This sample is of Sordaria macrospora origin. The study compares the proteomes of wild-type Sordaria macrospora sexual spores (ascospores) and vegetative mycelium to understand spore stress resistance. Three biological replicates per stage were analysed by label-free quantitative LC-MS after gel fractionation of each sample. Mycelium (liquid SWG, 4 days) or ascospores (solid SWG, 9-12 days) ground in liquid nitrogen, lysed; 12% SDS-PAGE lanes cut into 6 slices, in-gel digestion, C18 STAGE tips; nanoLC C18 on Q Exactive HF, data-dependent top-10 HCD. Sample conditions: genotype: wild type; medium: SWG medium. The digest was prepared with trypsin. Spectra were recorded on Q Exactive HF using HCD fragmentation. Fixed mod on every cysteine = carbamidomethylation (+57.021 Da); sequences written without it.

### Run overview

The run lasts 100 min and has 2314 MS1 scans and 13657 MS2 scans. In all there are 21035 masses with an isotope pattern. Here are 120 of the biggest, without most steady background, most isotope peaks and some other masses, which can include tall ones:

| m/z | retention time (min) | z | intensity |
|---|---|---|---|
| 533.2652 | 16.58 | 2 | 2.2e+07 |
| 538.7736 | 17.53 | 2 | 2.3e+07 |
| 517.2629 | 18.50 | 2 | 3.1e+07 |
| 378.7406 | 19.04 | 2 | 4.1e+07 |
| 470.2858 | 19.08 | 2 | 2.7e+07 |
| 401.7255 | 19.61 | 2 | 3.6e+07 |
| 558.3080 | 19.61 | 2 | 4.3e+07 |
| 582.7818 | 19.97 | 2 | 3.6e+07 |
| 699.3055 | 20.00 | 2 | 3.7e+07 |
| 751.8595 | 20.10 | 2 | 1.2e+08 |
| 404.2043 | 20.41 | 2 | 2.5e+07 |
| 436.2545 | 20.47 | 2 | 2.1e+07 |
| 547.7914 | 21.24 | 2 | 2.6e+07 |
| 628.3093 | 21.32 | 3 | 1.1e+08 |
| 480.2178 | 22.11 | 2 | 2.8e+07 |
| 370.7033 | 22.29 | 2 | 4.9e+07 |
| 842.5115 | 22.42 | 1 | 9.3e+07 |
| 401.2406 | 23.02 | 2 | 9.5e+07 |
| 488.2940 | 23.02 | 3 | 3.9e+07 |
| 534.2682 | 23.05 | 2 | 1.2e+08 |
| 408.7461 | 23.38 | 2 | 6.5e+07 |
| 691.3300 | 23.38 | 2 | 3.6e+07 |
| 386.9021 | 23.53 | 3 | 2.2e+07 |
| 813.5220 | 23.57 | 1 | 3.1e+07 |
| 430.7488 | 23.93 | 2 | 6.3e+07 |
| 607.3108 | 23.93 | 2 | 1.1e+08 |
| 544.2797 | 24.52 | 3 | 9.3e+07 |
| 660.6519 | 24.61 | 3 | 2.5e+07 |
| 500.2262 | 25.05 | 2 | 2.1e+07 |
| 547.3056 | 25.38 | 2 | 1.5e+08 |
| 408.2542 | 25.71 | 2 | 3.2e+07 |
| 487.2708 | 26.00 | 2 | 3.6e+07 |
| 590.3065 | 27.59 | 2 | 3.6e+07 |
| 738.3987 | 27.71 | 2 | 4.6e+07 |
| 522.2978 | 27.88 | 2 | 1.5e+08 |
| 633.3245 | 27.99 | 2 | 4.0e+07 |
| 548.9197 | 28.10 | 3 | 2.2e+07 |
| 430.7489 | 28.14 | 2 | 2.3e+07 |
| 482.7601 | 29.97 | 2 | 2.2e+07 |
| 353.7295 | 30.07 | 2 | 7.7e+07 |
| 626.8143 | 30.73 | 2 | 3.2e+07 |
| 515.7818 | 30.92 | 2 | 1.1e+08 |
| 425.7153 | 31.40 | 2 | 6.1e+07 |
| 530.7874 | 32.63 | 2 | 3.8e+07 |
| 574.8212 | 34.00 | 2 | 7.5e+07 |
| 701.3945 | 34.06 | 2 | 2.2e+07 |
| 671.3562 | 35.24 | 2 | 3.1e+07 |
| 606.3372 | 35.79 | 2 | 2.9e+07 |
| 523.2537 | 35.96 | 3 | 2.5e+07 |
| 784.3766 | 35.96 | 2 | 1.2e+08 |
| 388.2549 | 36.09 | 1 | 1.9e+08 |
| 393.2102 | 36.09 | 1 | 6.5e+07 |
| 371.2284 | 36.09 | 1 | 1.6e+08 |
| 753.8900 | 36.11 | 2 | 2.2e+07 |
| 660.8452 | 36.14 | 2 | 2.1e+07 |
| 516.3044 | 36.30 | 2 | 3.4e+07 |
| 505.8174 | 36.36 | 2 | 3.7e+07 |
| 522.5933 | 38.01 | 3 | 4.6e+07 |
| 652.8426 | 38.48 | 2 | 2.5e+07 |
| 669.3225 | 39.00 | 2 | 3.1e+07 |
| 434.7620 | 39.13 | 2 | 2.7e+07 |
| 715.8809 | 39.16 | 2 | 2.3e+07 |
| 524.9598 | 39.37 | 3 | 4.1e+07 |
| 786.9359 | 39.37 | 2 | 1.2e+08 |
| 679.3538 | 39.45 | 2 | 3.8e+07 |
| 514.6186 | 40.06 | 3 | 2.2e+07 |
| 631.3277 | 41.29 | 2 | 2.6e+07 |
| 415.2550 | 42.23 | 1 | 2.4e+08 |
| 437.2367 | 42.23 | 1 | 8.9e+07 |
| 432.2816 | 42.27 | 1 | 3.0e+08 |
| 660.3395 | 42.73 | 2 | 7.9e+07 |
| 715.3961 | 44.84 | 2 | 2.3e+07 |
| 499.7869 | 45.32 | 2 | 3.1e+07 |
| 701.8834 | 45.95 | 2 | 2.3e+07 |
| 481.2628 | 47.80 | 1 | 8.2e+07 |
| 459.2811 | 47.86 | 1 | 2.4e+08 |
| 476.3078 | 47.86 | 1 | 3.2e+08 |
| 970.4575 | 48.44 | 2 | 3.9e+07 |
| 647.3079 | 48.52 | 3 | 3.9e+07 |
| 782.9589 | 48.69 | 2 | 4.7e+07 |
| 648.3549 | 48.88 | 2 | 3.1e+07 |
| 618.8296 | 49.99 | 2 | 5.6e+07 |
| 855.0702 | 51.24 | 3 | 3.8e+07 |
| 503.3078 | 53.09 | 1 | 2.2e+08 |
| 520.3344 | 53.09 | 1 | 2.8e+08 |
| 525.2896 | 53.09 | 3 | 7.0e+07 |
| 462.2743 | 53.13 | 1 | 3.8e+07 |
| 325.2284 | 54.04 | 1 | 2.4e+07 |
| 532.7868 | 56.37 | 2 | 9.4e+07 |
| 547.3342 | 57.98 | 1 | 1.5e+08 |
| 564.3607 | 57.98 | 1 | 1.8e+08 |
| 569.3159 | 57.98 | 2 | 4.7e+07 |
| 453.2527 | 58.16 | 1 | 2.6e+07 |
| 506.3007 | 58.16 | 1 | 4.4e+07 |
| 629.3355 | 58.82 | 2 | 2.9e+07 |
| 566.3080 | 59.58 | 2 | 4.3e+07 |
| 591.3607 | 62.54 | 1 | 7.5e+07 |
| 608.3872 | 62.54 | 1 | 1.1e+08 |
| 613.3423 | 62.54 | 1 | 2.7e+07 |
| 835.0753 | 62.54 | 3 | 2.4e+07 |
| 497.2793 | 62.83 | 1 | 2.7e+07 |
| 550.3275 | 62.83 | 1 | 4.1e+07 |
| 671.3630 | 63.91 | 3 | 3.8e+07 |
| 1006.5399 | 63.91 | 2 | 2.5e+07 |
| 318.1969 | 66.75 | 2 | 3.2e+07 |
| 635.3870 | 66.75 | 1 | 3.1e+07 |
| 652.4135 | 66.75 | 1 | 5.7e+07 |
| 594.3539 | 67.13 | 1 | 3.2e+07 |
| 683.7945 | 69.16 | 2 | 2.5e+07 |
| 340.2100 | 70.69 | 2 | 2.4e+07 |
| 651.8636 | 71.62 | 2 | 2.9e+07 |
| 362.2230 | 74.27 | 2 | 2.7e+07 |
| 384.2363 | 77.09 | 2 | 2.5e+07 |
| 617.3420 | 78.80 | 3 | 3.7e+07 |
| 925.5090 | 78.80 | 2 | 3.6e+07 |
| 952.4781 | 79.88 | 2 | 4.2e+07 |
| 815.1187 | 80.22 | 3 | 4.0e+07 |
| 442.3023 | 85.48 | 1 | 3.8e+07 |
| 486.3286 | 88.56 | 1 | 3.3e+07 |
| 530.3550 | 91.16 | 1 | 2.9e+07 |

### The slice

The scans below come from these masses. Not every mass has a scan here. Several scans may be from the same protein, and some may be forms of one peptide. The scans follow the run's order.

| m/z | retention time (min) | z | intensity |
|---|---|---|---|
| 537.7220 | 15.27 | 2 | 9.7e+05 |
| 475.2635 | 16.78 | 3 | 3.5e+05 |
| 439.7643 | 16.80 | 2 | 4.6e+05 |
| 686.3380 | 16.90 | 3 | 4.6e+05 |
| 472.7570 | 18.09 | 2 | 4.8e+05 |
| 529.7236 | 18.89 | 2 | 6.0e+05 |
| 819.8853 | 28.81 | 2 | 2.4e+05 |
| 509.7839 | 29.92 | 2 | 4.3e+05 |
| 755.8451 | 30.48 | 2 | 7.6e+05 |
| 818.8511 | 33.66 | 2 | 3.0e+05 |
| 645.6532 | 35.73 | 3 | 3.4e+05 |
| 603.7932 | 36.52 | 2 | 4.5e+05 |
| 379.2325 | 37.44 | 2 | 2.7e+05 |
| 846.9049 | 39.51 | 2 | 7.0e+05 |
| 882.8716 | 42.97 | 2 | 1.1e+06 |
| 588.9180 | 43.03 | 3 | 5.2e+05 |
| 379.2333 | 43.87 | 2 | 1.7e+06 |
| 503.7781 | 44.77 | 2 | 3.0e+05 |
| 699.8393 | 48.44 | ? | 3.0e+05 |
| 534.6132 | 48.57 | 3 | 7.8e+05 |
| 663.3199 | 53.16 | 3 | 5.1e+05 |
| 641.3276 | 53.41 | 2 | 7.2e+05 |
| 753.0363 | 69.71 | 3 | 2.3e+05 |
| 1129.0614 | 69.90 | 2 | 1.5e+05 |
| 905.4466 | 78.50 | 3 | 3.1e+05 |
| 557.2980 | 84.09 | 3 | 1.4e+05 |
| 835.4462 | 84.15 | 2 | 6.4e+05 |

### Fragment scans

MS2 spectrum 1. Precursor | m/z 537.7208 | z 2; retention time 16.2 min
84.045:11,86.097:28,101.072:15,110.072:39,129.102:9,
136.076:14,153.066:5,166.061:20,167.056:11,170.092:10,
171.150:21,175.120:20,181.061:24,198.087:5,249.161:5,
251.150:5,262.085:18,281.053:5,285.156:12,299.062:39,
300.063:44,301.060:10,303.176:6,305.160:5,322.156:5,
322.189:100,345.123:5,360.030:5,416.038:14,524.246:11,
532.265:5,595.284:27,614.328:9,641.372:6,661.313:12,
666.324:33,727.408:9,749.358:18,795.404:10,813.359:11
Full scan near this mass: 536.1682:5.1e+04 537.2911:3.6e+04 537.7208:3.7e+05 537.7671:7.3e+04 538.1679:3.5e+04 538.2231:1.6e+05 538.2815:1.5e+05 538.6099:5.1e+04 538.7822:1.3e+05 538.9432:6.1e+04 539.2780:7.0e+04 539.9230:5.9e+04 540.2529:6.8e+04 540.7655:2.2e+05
Possible identities: {"NM[+15.9949]M[+15.9949]AASDFR": "99%"}
From: Tubulin beta chain (SMACR_00640, A0A8S8ZB69)
Fragment matches: 175.12 y(1) | 198.09 b(2)-CH4SO | 262.09 b(2) | 305.16 y(2)-NH3 | 322.19 y(2) | 345.12 b(3)-CH4SO | 524.25 y(4) | 595.28 y(5) | 666.32 y(6) | 749.36 y(7)-CH4SO | 813.36 y(7)

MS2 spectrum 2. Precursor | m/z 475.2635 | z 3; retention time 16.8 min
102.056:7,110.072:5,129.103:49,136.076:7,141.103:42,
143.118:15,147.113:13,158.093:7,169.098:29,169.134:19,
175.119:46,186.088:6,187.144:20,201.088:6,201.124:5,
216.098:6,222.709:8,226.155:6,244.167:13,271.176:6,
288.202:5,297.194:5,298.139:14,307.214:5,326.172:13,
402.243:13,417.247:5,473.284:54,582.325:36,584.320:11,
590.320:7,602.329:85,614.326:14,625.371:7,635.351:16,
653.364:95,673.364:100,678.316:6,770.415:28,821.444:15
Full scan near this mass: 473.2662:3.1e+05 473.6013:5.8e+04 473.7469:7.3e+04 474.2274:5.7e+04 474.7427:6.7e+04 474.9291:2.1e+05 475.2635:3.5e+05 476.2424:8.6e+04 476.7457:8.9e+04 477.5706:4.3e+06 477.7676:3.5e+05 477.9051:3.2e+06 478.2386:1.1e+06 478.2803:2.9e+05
Possible identities: {"KPVEAGAPAEANLR picked at isotope +1": "99%"}
From: Actin-related protein 4 (SMACR_05805, A0A8S8ZLA6)
Fragment matches: 102.06 imm(E) | 141.10 AP-CO internal | 158.09 y(1)-NH3 | 169.10 AP internal | 175.12 y(1) | 186.09 AN internal | 201.09 EA internal | 226.16 b(2) | 271.18 y(2)-NH3 | 288.20 y(2) | 298.14 PAE internal | 307.21 b(3)-H2O | 326.17 PVE internal | 402.24 y(3) | 473.28 y(4) | 582.33 b(6) | 584.32 y(5)-H2O | 602.33 y(5) | 625.37 a(7) | 635.35 b(7)-H2O | 653.36 b(7) | 673.36 y(6) | 770.42 y(7) | 821.44 b(9)

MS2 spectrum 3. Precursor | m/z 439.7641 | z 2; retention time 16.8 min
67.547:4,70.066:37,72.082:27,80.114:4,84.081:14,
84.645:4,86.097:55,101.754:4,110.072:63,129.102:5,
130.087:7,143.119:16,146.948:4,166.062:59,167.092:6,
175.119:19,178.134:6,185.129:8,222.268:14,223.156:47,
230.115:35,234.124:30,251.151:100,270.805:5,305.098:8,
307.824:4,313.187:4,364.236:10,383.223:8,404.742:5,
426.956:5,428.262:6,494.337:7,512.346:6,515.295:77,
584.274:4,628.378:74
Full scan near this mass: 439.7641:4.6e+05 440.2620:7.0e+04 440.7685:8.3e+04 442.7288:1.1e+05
Possible identities: {"IHISGPVR": "99%"}
From: 3-hydroxyisobutyryl-CoA hydrolase (SMACR_02624, A0A8S9A3M2)
Fragment matches: 70.07 imm(P) | 72.08 imm(V) | 86.10 imm(L/I) | 110.07 imm(H) | 175.12 y(1) | 223.16 a(2) | 251.15 b(2) | 364.24 b(3) | 383.22 y(7)++ | 428.26 y(4) | 515.30 y(5) | 628.38 y(6)

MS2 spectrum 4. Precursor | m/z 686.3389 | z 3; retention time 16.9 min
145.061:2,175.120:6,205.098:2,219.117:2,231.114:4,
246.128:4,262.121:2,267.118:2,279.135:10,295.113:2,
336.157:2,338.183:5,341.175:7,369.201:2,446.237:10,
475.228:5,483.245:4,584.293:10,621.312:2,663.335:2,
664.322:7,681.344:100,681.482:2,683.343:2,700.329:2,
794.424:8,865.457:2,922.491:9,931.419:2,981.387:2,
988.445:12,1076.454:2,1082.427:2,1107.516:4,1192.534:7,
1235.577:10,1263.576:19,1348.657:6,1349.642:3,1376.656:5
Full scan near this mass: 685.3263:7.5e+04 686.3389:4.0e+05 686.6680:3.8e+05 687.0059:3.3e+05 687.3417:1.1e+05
Possible identities: {"SGSSRPQSSGGFGAIPTNHGR": "99%"}
From: non-specific serine/threonine protein kinase (SMACR_00815, A0A8S8ZXH6)
Fragment matches: 145.06 b(2) | 175.12 y(1) | 205.10 GF internal | 262.12 GGF internal | 341.18 y(6)++ | 369.20 y(3) | 475.23 b(5) | 483.25 y(4) | 584.29 y(5) | 663.34 y(6)-H2O | 664.32 y(6)-NH3 | 681.34 y(6) | 700.33 b(7) | 794.42 y(7) | 865.46 y(8) | 922.49 y(9) | 931.42 b(10) | 988.45 b(11) | 1192.53 b(13) | 1235.58 a(14) | 1263.58 b(14) | 1348.66 a(15) | 1376.66 b(15)

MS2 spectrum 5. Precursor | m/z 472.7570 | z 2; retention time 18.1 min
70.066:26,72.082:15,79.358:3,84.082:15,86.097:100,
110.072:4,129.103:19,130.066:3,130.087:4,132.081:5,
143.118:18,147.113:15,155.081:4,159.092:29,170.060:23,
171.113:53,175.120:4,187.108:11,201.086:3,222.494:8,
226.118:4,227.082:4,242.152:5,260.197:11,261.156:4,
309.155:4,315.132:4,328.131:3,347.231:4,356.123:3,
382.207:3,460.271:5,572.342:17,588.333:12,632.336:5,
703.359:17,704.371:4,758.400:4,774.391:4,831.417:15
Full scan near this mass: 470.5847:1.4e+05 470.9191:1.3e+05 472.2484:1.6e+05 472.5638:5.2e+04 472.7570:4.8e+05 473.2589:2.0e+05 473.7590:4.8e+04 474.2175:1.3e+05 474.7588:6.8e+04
Possible identities: {"LGAN[+0.9840]GAAEIK": "99%"}
From: non-specific serine/threonine protein kinase (SMACR_00815, A0A8S8ZXH6)
Fragment matches: 84.08 imm(K-NH3) | 86.10 imm(L/I) | 129.10 y(1)-H2O | 130.09 y(1)-NH3 | 143.12 a(2) | 147.11 y(1) | 171.11 b(2) | 201.09 AE internal | 242.15 b(3) | 260.20 y(2) | 315.13 AN[+0.9840]GA internal | 460.27 y(4) | 588.33 y(6) | 703.36 y(7) | 774.39 y(8) | 831.42 y(9)

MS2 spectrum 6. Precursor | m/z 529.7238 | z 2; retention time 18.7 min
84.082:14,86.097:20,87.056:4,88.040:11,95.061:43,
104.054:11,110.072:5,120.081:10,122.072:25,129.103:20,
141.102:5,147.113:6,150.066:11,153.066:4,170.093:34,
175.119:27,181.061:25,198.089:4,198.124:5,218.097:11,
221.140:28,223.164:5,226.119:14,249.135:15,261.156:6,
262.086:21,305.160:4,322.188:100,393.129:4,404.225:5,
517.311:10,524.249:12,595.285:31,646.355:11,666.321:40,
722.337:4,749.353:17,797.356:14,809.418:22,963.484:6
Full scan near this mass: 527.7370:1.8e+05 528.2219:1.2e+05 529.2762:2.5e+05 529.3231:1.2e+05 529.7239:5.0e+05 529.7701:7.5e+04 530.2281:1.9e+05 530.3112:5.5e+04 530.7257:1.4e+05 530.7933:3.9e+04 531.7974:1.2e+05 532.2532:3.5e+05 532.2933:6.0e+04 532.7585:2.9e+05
Relative to scan 1, this peptide measures about 15.99 Da lighter. Shared peaks include that scan's b(2), y(1), y(2), y(4), y(5) and y(6). Moved by the same mass: that scan's y(7) to 797.36.
Possible identities: {"NM[+15.9949]MAASDFR": "98%"}
From: Tubulin beta chain (SMACR_00640, A0A8S8ZB69)
Fragment matches: 87.06 a(1) | 88.04 imm(D) | 104.05 imm(M) | 120.08 imm(F) | 175.12 y(1) | 198.09 b(2)-CH4SO | 262.09 b(2) | 305.16 y(2)-NH3 | 322.19 y(2) | 393.13 b(3) | 524.25 y(4) | 595.29 y(5) | 666.32 y(6) | 797.36 y(7)

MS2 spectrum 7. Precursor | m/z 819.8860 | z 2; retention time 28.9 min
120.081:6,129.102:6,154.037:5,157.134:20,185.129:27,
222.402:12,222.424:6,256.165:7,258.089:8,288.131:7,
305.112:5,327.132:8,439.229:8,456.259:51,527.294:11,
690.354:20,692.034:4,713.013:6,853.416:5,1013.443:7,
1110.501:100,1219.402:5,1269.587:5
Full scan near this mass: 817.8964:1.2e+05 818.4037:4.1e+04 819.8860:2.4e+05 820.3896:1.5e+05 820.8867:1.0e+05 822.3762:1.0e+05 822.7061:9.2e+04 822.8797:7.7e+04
Possible identities: {"IAADGTPCYYAPPSR": "99%"}
From: UBC core domain-containing protein (SMACR_04345, A0A8S9A0L8)
Fragment matches: 157.13 a(2) | 185.13 b(2) | 256.17 b(3) | 258.09 PC internal | 327.13 YY internal | 439.23 y(4)-NH3 | 456.26 y(4) | 527.29 y(5) | 690.35 y(6) | 853.42 y(7) | 1013.44 y(8) | 1110.50 y(9)

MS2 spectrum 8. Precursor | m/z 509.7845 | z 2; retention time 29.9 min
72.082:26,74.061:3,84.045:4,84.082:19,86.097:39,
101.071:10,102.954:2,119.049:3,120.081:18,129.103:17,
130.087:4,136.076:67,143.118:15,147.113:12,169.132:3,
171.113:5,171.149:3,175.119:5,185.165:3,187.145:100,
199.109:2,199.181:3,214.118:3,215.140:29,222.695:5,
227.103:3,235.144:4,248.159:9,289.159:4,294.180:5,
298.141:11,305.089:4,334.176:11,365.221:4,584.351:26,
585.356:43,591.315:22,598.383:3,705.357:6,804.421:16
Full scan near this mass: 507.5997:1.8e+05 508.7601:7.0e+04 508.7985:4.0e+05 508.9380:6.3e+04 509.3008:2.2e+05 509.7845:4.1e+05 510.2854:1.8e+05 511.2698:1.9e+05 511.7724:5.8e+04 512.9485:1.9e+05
Possible identities: {"TLVNPEAFK": "99%"}
From: UBC core domain-containing protein (SMACR_04345, A0A8S9A0L8)
Fragment matches: 72.08 imm(V) | 74.06 a(1) | 84.05 imm(E-H2O) | 84.08 imm(K-NH3) | 86.10 imm(L/I) | 120.08 imm(F) | 129.10 y(1)-H2O | 130.09 y(1)-NH3 | 147.11 y(1) | 187.15 a(2) | 199.11 PE-CO internal | 214.12 VN internal | 215.14 b(2) | 227.10 PE internal | 294.18 y(2) | 298.14 PEA internal | 365.22 y(3) | 591.32 y(5) | 705.36 y(6) | 804.42 y(7)

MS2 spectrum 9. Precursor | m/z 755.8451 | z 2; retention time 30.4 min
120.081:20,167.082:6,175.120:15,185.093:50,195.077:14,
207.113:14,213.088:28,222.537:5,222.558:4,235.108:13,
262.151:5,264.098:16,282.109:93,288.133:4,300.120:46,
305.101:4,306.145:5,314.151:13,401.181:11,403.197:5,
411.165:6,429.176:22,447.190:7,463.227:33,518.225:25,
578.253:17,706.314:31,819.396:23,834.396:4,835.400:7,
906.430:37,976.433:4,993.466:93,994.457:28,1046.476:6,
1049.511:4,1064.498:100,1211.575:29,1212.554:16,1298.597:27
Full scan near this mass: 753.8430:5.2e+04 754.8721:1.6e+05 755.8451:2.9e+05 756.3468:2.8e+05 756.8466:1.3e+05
Possible identities: {"DPSFASSLQDNSSR": "99%"}
From: non-specific serine/threonine protein kinase (SMACR_00815, A0A8S8ZXH6)
Fragment matches: 120.08 imm(F) | 175.12 y(1) | 185.09 a(2) | 195.08 b(2)-H2O | 207.11 SF-CO internal | 213.09 b(2) | 235.11 SF internal | 262.15 y(2) | 282.11 b(3)-H2O | 288.13 SFA-H2O internal | 300.12 b(3) | 306.15 SFA internal | 403.20 PSFA internal | 429.18 b(4)-H2O | 447.19 b(4) | 463.23 y(4) | 518.23 b(5) | 578.25 y(5) | 706.31 y(6) | 819.40 y(7) | 906.43 y(8) | 976.43 y(9)-NH3 | 993.47 y(9) | 1046.48 y(10)-H2O | 1064.50 y(10) | 1211.58 y(11) | 1298.60 y(12)

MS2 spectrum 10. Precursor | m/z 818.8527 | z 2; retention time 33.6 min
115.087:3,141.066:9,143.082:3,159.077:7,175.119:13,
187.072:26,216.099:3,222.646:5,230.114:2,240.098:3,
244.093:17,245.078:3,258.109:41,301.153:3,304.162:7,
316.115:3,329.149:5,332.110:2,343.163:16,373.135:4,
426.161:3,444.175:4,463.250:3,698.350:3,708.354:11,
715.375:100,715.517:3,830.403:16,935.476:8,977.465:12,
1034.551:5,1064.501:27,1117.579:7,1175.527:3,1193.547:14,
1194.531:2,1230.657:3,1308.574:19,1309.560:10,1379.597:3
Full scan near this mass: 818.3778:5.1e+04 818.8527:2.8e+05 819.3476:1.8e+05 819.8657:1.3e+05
Possible identities: {"ADAADESFDPNSIER": "99%"}
From: Electron transfer flavoprotein-ubiquinone oxidoreductase (SMACR_03404, A0A8S8ZU41)
Fragment matches: 115.09 AA-CO internal | 143.08 AA internal | 159.08 a(2) | 175.12 y(1) | 187.07 b(2) | 230.11 a(3) | 240.10 b(3)-H2O | 245.08 DE internal | 258.11 b(3) | 301.15 a(4) | 304.16 y(2) | 316.12 ADE internal | 329.15 b(4) | 332.11 DES internal | 373.14 DAAD internal | 426.16 b(5)-H2O | 444.18 b(5) | 698.35 y(6)-NH3 | 715.38 y(6) | 830.40 y(7) | 977.47 y(8) | 1064.50 y(9) | 1175.53 y(10)-H2O | 1193.55 y(10) | 1308.57 y(11)

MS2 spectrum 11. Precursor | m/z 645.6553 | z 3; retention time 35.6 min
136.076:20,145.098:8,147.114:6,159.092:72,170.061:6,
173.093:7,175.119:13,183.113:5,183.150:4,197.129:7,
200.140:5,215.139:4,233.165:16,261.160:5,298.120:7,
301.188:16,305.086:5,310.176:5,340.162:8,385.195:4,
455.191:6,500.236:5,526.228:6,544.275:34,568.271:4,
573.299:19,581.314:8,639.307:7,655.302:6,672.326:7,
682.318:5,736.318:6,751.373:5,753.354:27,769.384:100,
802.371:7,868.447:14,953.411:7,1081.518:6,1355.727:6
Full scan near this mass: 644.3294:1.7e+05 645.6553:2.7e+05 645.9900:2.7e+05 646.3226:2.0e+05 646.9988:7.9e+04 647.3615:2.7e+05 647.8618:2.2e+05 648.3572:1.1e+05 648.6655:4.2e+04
Possible identities: {"APNQDINWQVPQGGEGPK": "99%"}
From: Electron transfer flavoprotein-ubiquinone oxidoreductase (SMACR_03404, A0A8S8ZU41)
Fragment matches: 147.11 y(1) | 159.09 imm(W) | 197.13 VP internal | 301.19 y(3) | 340.16 PNQ internal | 385.20 y(8)++ | 455.19 PNQD internal | 526.23 b(5) | 544.28 y(6) | 568.27 PNQDI internal | 639.31 b(6) | 655.30 y(7)-NH3 | 672.33 y(7) | 682.32 PNQDIN internal | 736.32 b(7)-NH3 | 751.37 y(8)-H2O | 753.35 b(7) | 769.38 y(8) | 868.45 y(9)

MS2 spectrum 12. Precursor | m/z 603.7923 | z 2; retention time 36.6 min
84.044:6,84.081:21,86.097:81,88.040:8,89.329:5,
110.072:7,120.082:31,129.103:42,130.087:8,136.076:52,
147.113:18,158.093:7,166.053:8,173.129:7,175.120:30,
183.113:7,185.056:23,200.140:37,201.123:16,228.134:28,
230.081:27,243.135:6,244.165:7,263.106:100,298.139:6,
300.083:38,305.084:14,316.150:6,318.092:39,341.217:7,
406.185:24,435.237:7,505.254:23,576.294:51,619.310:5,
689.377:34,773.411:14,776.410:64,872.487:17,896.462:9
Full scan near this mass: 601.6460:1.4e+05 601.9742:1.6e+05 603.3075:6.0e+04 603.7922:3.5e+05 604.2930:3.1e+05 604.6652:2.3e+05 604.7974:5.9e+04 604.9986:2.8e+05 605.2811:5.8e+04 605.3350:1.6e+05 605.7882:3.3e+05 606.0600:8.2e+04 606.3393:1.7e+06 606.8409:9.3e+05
Possible identities: {"DSDLSLAVACR": "99%"}
From: UBC core domain-containing protein (SMACR_04345, A0A8S9A0L8)
Fragment matches: 86.10 imm(L/I) | 88.04 a(1) | 158.09 y(1)-NH3 | 173.13 LS-CO internal | 175.12 y(1) | 183.11 LS-H2O internal | 185.06 b(2)-H2O | 201.12 LS internal | 298.14 SDL-H2O internal | 300.08 b(3)-H2O | 316.15 SDL internal | 318.09 b(3) | 406.19 y(3) | 505.25 y(4) | 576.29 y(5) | 689.38 y(6) | 776.41 y(7)

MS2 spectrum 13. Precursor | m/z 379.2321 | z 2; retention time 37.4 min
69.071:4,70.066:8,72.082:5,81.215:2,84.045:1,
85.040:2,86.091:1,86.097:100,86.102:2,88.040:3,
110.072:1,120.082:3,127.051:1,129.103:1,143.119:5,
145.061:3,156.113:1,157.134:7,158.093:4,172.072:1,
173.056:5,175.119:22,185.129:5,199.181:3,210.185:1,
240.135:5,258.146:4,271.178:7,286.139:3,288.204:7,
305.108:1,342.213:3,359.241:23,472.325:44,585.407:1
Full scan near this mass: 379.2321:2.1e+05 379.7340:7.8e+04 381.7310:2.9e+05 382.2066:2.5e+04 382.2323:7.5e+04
Possible identities: {"GDIIAIR": "99%"}
From: Uncharacterized protein (SMACR_04720, A0A8S8ZJJ2)
Fragment matches: 86.10 imm(L/I) | 88.04 imm(D) | 145.06 a(2) | 157.13 IA-CO internal | 158.09 y(1)-NH3 | 173.06 b(2) | 175.12 y(1) | 185.13 IA internal | 258.15 a(3) | 271.18 y(2)-NH3 | 286.14 b(3) | 288.20 y(2) | 342.21 y(3)-NH3 | 359.24 y(3) | 472.33 y(4) | 585.41 y(5)

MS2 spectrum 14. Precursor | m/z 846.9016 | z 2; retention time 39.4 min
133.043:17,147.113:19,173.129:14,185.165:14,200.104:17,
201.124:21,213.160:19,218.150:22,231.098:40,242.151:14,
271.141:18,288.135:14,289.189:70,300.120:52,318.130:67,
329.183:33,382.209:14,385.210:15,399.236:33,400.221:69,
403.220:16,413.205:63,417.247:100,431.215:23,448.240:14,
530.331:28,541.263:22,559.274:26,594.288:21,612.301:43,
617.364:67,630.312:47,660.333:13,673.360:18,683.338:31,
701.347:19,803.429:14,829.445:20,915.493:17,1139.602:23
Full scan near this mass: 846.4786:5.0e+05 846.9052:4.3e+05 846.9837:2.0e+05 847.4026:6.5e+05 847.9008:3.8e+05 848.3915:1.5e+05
Possible identities: {"AFCAGGDVAALAEQNAK": "90%"}
From: 3-hydroxyisobutyryl-CoA hydrolase (SMACR_02624, A0A8S9A3M2)
Fragment matches: 133.04 imm(C(cam)) | 147.11 y(1) | 201.12 y(2)-NH3 | 218.15 y(2) | 660.33 y(6) | 915.49 y(9)

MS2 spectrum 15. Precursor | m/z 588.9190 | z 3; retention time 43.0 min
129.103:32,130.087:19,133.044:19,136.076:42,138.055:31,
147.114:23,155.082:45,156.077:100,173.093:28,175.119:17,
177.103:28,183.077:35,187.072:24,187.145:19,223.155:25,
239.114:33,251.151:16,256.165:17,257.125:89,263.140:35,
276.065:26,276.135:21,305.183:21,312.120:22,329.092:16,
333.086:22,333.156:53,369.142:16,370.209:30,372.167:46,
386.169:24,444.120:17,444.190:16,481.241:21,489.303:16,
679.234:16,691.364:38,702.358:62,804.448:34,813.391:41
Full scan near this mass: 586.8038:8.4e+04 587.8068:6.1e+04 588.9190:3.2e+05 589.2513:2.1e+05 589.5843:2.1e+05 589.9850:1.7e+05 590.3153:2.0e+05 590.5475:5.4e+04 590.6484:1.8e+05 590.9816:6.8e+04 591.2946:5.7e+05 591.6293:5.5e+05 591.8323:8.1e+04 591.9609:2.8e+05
Possible identities: {"EAEGCDCLQGFQITH": "90%"}
From: Tubulin beta chain (SMACR_00640, A0A8S8ZB69)
Fragment matches: 133.04 imm(C(cam)) | 156.08 y(1) | 173.09 a(2) | 183.08 b(2)-H2O | 239.11 y(2)-H2O | 257.13 y(2) | 312.12 b(3)-H2O | 333.09 GCD internal | 333.16 QGF internal | 369.14 b(4)-H2O | 370.21 y(3) | 481.24 y(4)-NH3 | 702.36 y(6) | 813.39 y(7)-NH3

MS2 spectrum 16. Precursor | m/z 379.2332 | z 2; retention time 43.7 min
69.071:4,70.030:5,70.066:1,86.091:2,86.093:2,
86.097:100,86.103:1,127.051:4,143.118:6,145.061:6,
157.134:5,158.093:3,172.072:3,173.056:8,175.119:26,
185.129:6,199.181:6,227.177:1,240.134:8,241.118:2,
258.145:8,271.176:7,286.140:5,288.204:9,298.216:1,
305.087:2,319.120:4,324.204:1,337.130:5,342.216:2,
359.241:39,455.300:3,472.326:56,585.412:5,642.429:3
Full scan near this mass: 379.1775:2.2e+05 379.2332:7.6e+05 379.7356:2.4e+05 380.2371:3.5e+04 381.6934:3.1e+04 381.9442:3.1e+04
The same precursor as scan 13, but 6 min later. Shared peaks include scan 13's b(2), b(3), y(1), y(2), y(3), y(4) and y(5).
Possible identities: {"GDIIAIR": "98%"}
From: Uncharacterized protein (SMACR_04720, A0A8S8ZJJ2)
Fragment matches: 86.10 imm(L/I) | 145.06 a(2) | 157.13 IA-CO internal | 158.09 y(1)-NH3 | 173.06 b(2) | 175.12 y(1) | 185.13 IA internal | 199.18 II-CO internal | 227.18 II internal | 258.15 a(3) | 271.18 y(2)-NH3 | 286.14 b(3) | 288.20 y(2) | 298.22 IIA internal | 342.22 y(3)-NH3 | 359.24 y(3) | 455.30 y(4)-NH3 | 472.33 y(4) | 585.41 y(5)

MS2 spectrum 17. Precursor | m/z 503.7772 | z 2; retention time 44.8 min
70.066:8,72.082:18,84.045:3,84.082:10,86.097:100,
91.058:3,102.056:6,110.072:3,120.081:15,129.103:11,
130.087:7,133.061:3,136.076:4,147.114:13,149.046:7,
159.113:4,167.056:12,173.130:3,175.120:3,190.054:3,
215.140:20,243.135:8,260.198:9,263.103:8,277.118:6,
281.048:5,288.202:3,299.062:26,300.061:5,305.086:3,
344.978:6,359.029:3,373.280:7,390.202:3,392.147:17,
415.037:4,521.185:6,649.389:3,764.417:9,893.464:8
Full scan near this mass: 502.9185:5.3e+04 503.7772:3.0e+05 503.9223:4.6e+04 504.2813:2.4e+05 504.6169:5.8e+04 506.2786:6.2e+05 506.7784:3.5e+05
Possible identities: {"IEDFELLK": "99%"}
From: non-specific serine/threonine protein kinase (SMACR_00815, A0A8S8ZXH6)
Fragment matches: 84.05 imm(E-H2O) | 84.08 imm(K-NH3) | 86.10 imm(L/I) | 102.06 imm(E) | 120.08 imm(F) | 129.10 y(1)-H2O | 130.09 y(1)-NH3 | 147.11 y(1) | 215.14 a(2) | 243.14 b(2) | 260.20 y(2) | 263.10 DF internal | 277.12 FE internal | 373.28 y(3) | 390.20 FEL internal | 392.15 EDF internal | 649.39 y(5) | 764.42 y(6) | 893.46 y(7)

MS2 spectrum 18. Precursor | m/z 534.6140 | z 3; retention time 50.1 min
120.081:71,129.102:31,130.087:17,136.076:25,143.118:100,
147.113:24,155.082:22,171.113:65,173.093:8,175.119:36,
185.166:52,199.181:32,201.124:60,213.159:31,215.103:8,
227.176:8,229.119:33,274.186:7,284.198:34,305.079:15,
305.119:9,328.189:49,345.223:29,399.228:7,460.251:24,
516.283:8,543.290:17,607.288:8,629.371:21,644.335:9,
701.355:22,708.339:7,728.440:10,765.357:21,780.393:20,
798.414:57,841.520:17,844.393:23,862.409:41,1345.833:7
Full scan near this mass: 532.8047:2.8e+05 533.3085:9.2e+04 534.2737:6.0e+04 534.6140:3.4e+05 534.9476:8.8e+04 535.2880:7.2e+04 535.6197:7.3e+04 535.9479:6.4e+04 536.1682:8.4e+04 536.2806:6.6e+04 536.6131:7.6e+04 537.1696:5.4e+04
Possible identities: {"AVLVDLEPGTM[+15.9949]DAVR": "99%"}
From: Tubulin beta chain (SMACR_00640, A0A8S8ZB69)
Fragment matches: 143.12 a(2) | 171.11 b(2) | 175.12 y(1) | 274.19 y(2) | 284.20 b(3) | 328.19 LVD internal | 345.22 y(3) | 460.25 y(4) | 543.29 y(5)-CH4SO | 607.29 y(5) | 644.34 y(6)-CH4SO | 701.36 y(7)-CH4SO | 708.34 y(6) | 765.36 y(7) | 798.41 y(8)-CH4SO | 844.39 y(8)-H2O | 862.41 y(8)

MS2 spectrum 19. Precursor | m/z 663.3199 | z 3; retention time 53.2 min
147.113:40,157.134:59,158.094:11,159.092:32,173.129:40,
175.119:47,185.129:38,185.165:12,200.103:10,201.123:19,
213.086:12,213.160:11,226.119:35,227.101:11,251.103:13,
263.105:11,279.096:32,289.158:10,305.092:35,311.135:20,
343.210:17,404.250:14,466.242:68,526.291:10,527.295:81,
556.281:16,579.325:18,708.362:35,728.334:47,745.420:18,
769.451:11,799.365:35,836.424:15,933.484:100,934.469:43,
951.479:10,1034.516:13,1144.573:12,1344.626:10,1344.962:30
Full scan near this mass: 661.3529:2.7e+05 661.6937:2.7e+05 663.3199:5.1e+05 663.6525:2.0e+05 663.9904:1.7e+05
Possible identities: {"ALYDYEAQTPQELGFSR": "99%"}
From: Uncharacterized protein (SMACR_04720, A0A8S8ZJJ2)
Fragment matches: 157.13 a(2) | 158.09 y(1)-NH3 | 175.12 y(1) | 185.13 b(2) | 466.24 y(4) | 579.33 y(5) | 708.36 y(6) | 836.42 y(7) | 933.48 y(8) | 1034.52 y(9) | 1144.57 y(10)-H2O

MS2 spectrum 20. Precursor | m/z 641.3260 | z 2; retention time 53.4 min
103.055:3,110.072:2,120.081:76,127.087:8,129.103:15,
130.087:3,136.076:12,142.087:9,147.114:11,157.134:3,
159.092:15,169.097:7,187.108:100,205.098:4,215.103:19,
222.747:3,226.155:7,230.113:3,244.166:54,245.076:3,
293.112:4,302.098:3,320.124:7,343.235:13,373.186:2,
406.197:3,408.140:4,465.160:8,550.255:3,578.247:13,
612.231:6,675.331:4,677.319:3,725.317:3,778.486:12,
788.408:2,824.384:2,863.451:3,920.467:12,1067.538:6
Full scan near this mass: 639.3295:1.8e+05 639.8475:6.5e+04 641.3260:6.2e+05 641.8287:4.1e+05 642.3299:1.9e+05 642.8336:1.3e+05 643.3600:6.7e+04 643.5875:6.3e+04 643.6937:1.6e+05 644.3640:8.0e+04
Possible identities: {"DVFGDEYIVPK": "99%"}
From: Actin-related protein 4 (SMACR_05805, A0A8S8ZLA6)
Fragment matches: 120.08 imm(F) | 129.10 y(1)-H2O | 130.09 y(1)-NH3 | 136.08 imm(Y) | 147.11 y(1) | 187.11 a(2) | 205.10 FG internal | 215.10 b(2) | 226.16 y(2)-H2O | 244.17 y(2) | 245.08 DE internal | 293.11 EY internal | 302.10 GDE internal | 320.12 FGD internal | 343.24 y(3) | 406.20 EYI internal | 408.14 DEY internal | 465.16 GDEY internal | 863.45 y(7) | 920.47 y(8) | 1067.54 y(9)

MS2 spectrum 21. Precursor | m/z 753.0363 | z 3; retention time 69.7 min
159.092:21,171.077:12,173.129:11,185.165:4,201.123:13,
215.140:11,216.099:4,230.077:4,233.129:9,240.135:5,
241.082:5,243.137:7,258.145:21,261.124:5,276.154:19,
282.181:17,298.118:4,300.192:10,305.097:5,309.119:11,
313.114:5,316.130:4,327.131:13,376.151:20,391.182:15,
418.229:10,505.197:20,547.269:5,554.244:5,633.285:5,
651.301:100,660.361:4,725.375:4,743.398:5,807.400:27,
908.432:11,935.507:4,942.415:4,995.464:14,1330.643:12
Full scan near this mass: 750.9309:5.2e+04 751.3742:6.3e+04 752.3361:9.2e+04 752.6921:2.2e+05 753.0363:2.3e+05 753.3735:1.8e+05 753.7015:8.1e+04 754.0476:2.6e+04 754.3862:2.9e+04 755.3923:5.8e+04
Possible identities: {"LSVINDTIEEFSTGVPYDEK picked at isotope +1": "95%"}
From: 3-hydroxyisobutyryl-CoA hydrolase (SMACR_02624, A0A8S9A3M2)
Fragment matches: 173.13 a(2) | 201.12 b(2) | 215.14 TI internal | 230.08 ND internal | 233.13 PY-CO internal | 258.15 y(2)-H2O | 261.12 PY internal | 276.15 y(2) | 282.18 b(3)-H2O | 300.19 b(3) | 376.15 PYD internal | 391.18 y(3) | 554.24 y(4) | 633.29 y(5)-H2O | 651.30 y(5) | 725.38 b(7)-H2O | 743.40 b(7) | 807.40 y(7) | 908.43 y(8) | 995.46 y(9) | 1330.64 b(12)-H2O

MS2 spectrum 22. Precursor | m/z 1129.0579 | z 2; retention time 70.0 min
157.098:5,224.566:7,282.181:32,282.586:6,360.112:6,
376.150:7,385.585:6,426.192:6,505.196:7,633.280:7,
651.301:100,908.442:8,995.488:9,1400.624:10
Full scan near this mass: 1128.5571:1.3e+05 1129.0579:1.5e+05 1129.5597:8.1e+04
Possible identities: {"LSVINDTIEEFSTGVPYDEK picked at isotope +1": "60%"}
From: 3-hydroxyisobutyryl-CoA hydrolase (SMACR_02624, A0A8S9A3M2), if the peptide is right
Fragment matches: 157.10 GV internal | 282.18 b(3)-H2O | 376.15 PYD internal | 505.20 PYDE internal | 633.28 y(5)-H2O | 651.30 y(5) | 908.44 y(8) | 995.49 y(9) | 1400.62 y(12)

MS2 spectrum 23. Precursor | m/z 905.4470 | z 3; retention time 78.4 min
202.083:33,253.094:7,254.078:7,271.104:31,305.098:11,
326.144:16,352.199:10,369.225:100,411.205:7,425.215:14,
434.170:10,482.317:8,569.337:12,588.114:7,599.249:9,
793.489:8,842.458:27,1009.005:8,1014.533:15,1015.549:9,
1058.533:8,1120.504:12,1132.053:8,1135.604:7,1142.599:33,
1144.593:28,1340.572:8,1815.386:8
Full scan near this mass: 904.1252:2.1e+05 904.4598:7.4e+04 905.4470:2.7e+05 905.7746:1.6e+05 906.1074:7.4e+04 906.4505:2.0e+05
Possible identities: {"NSSYFVEWIPNNVQTALCSIPPR plus a sodium ion in place of a proton (+21.982 Da), site not determined": "40%"}
From: Tubulin beta chain (SMACR_00640, A0A8S8ZB69), if the peptide is right
Fragment matches: 202.08 b(2) | 271.10 b(3)-H2O | 326.14 PNN internal | 352.20 y(3)-NH3 | 369.23 y(3) | 425.22 PNNV internal | 434.17 b(4)-H2O | 482.32 y(4) | 569.34 y(5) | 599.25 b(5) | 842.46 y(7) | 1009.01 y(17)++ | 1014.53 y(9) | 1058.53 y(18)++ | 1132.05 y(19)++ | 1142.60 y(10)

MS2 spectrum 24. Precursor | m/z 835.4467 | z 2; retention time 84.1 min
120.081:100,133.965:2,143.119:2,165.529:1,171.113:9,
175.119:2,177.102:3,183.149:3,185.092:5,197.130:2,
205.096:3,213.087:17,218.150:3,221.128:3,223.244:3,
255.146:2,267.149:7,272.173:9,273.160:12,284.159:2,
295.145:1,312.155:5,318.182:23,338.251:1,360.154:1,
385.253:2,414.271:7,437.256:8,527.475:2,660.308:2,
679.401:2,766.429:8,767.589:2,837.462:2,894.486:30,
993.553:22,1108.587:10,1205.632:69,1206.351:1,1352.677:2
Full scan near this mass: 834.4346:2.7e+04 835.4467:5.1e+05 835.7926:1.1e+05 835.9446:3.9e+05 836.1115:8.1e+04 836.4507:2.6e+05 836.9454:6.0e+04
Possible identities: {"IGFFPDVGASFFLPR": "99%"}
From: 3-hydroxyisobutyryl-CoA hydrolase (SMACR_02624, A0A8S9A3M2)
Fragment matches: 120.08 imm(F) | 143.12 a(2) | 171.11 b(2) | 175.12 y(1) | 177.10 GF-CO internal | 185.09 PD-CO internal | 205.10 GF internal | 213.09 PD internal | 255.15 y(2)-NH3 | 267.15 FF-CO internal | 272.17 y(2) | 295.15 FF internal | 312.16 PDV internal | 318.18 b(3) | 360.15 FPD internal | 385.25 y(3) | 679.40 y(5) | 766.43 y(6) | 837.46 y(7) | 894.49 y(8) | 993.55 y(9) | 1108.59 y(10) | 1205.63 y(11)

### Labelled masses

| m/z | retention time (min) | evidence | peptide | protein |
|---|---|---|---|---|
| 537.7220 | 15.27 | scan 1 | NM[+15.9949]M[+15.9949]AASDFR | Tubulin beta chain (A0A8S8ZB69) |
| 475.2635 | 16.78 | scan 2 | KPVEAGAPAEANLR picked at isotope +1 | Actin-related protein 4 (A0A8S8ZLA6) |
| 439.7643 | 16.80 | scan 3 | IHISGPVR | 3-hydroxyisobutyryl-CoA hydrolase (A0A8S9A3M2) |
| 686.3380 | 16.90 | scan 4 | SGSSRPQSSGGFGAIPTNHGR | non-specific serine/threonine protein kinase (A0A8S8ZXH6) |
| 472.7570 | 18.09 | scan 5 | LGAN[+0.9840]GAAEIK | non-specific serine/threonine protein kinase (A0A8S8ZXH6) |
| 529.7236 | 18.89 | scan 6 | NM[+15.9949]MAASDFR | Tubulin beta chain (A0A8S8ZB69) |
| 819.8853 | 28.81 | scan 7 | IAADGTPCYYAPPSR | UBC core domain-containing protein (A0A8S9A0L8) |
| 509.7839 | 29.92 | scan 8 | TLVNPEAFK | UBC core domain-containing protein (A0A8S9A0L8) |
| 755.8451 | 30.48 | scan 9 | DPSFASSLQDNSSR | non-specific serine/threonine protein kinase (A0A8S8ZXH6) |
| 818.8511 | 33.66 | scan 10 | ADAADESFDPNSIER | Electron transfer flavoprotein-ubiquinone oxidoreductase (A0A8S8ZU41) |
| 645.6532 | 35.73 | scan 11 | APNQDINWQVPQGGEGPK | Electron transfer flavoprotein-ubiquinone oxidoreductase (A0A8S8ZU41) |
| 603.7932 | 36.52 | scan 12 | DSDLSLAVACR | UBC core domain-containing protein (A0A8S9A0L8) |
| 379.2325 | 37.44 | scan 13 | GDIIAIR | Uncharacterized protein (A0A8S8ZJJ2) |
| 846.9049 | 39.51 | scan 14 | AFCAGGDVAALAEQNAK | 3-hydroxyisobutyryl-CoA hydrolase (A0A8S9A3M2) |
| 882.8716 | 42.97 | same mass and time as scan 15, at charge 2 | EAEGCDCLQGFQITH | Tubulin beta chain (A0A8S8ZB69) |
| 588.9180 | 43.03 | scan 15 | EAEGCDCLQGFQITH | Tubulin beta chain (A0A8S8ZB69) |
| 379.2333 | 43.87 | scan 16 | GDIIAIR | Uncharacterized protein (A0A8S8ZJJ2) |
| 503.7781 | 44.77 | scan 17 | IEDFELLK | non-specific serine/threonine protein kinase (A0A8S8ZXH6) |
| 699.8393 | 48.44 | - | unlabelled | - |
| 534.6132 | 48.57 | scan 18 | AVLVDLEPGTM[+15.9949]DAVR | Tubulin beta chain (A0A8S8ZB69) |
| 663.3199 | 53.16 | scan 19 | ALYDYEAQTPQELGFSR | Uncharacterized protein (A0A8S8ZJJ2) |
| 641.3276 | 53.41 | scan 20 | DVFGDEYIVPK | Actin-related protein 4 (A0A8S8ZLA6) |
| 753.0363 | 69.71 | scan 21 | LSVINDTIEEFSTGVPYDEK picked at isotope +1 | 3-hydroxyisobutyryl-CoA hydrolase (A0A8S9A3M2) |
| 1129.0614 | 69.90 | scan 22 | LSVINDTIEEFSTGVPYDEK picked at isotope +1 (uncertain) | 3-hydroxyisobutyryl-CoA hydrolase (A0A8S9A3M2), if the peptide is right |
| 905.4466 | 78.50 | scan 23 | NSSYFVEWIPNNVQTALCSIPPR + a sodium ion in place of a proton (+21.982 Da) (site open) (only a guess) | Tubulin beta chain (A0A8S8ZB69), if the peptide is right |
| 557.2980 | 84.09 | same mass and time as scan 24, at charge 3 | IGFFPDVGASFFLPR | 3-hydroxyisobutyryl-CoA hydrolase (A0A8S9A3M2) |
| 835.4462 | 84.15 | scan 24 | IGFFPDVGASFFLPR | 3-hydroxyisobutyryl-CoA hydrolase (A0A8S9A3M2) |

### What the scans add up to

- Scans 1, 6, 15 and 18: 3 peptides of Tubulin beta chain (SMACR_00640, A0A8S8ZB69). These scans cover residues 17-31, 77-91 and 252-260 of its 401 residues. Scan 23 may belong here too.
- Scans 2 and 20: 2 peptides of Actin-related protein 4 (SMACR_05805, A0A8S8ZLA6). These scans cover residues 59-69 and 253-266 of its 465 residues.
- Scans 3, 14, 21 and 24: 4 peptides of 3-hydroxyisobutyryl-CoA hydrolase (SMACR_02624, A0A8S9A3M2). These scans cover residues 121-137, 203-217 and 275-302 of its 509 residues. Scan 22 may belong here too.
- Scans 4, 5, 9 and 17: 4 peptides of non-specific serine/threonine protein kinase (SMACR_00815, A0A8S8ZXH6). These scans cover residues 127-147, 292-299, 538-547 and 630-643 of its 644 residues.
- Scans 7, 8 and 12: 3 peptides of UBC core domain-containing protein (SMACR_04345, A0A8S9A0L8). These scans cover residues 18-28, 385-399 and 425-433 of its 458 residues.
- Scans 10 and 11: 2 peptides of Electron transfer flavoprotein-ubiquinone oxidoreductase (SMACR_03404, A0A8S8ZU41). These scans cover residues 78-92 and 623-640 of its 644 residues.
- Scans 13, 16 and 19: 2 peptides of Uncharacterized protein (SMACR_04720, A0A8S8ZJJ2). These scans cover residues 89-105 and 561-567 of its 629 residues.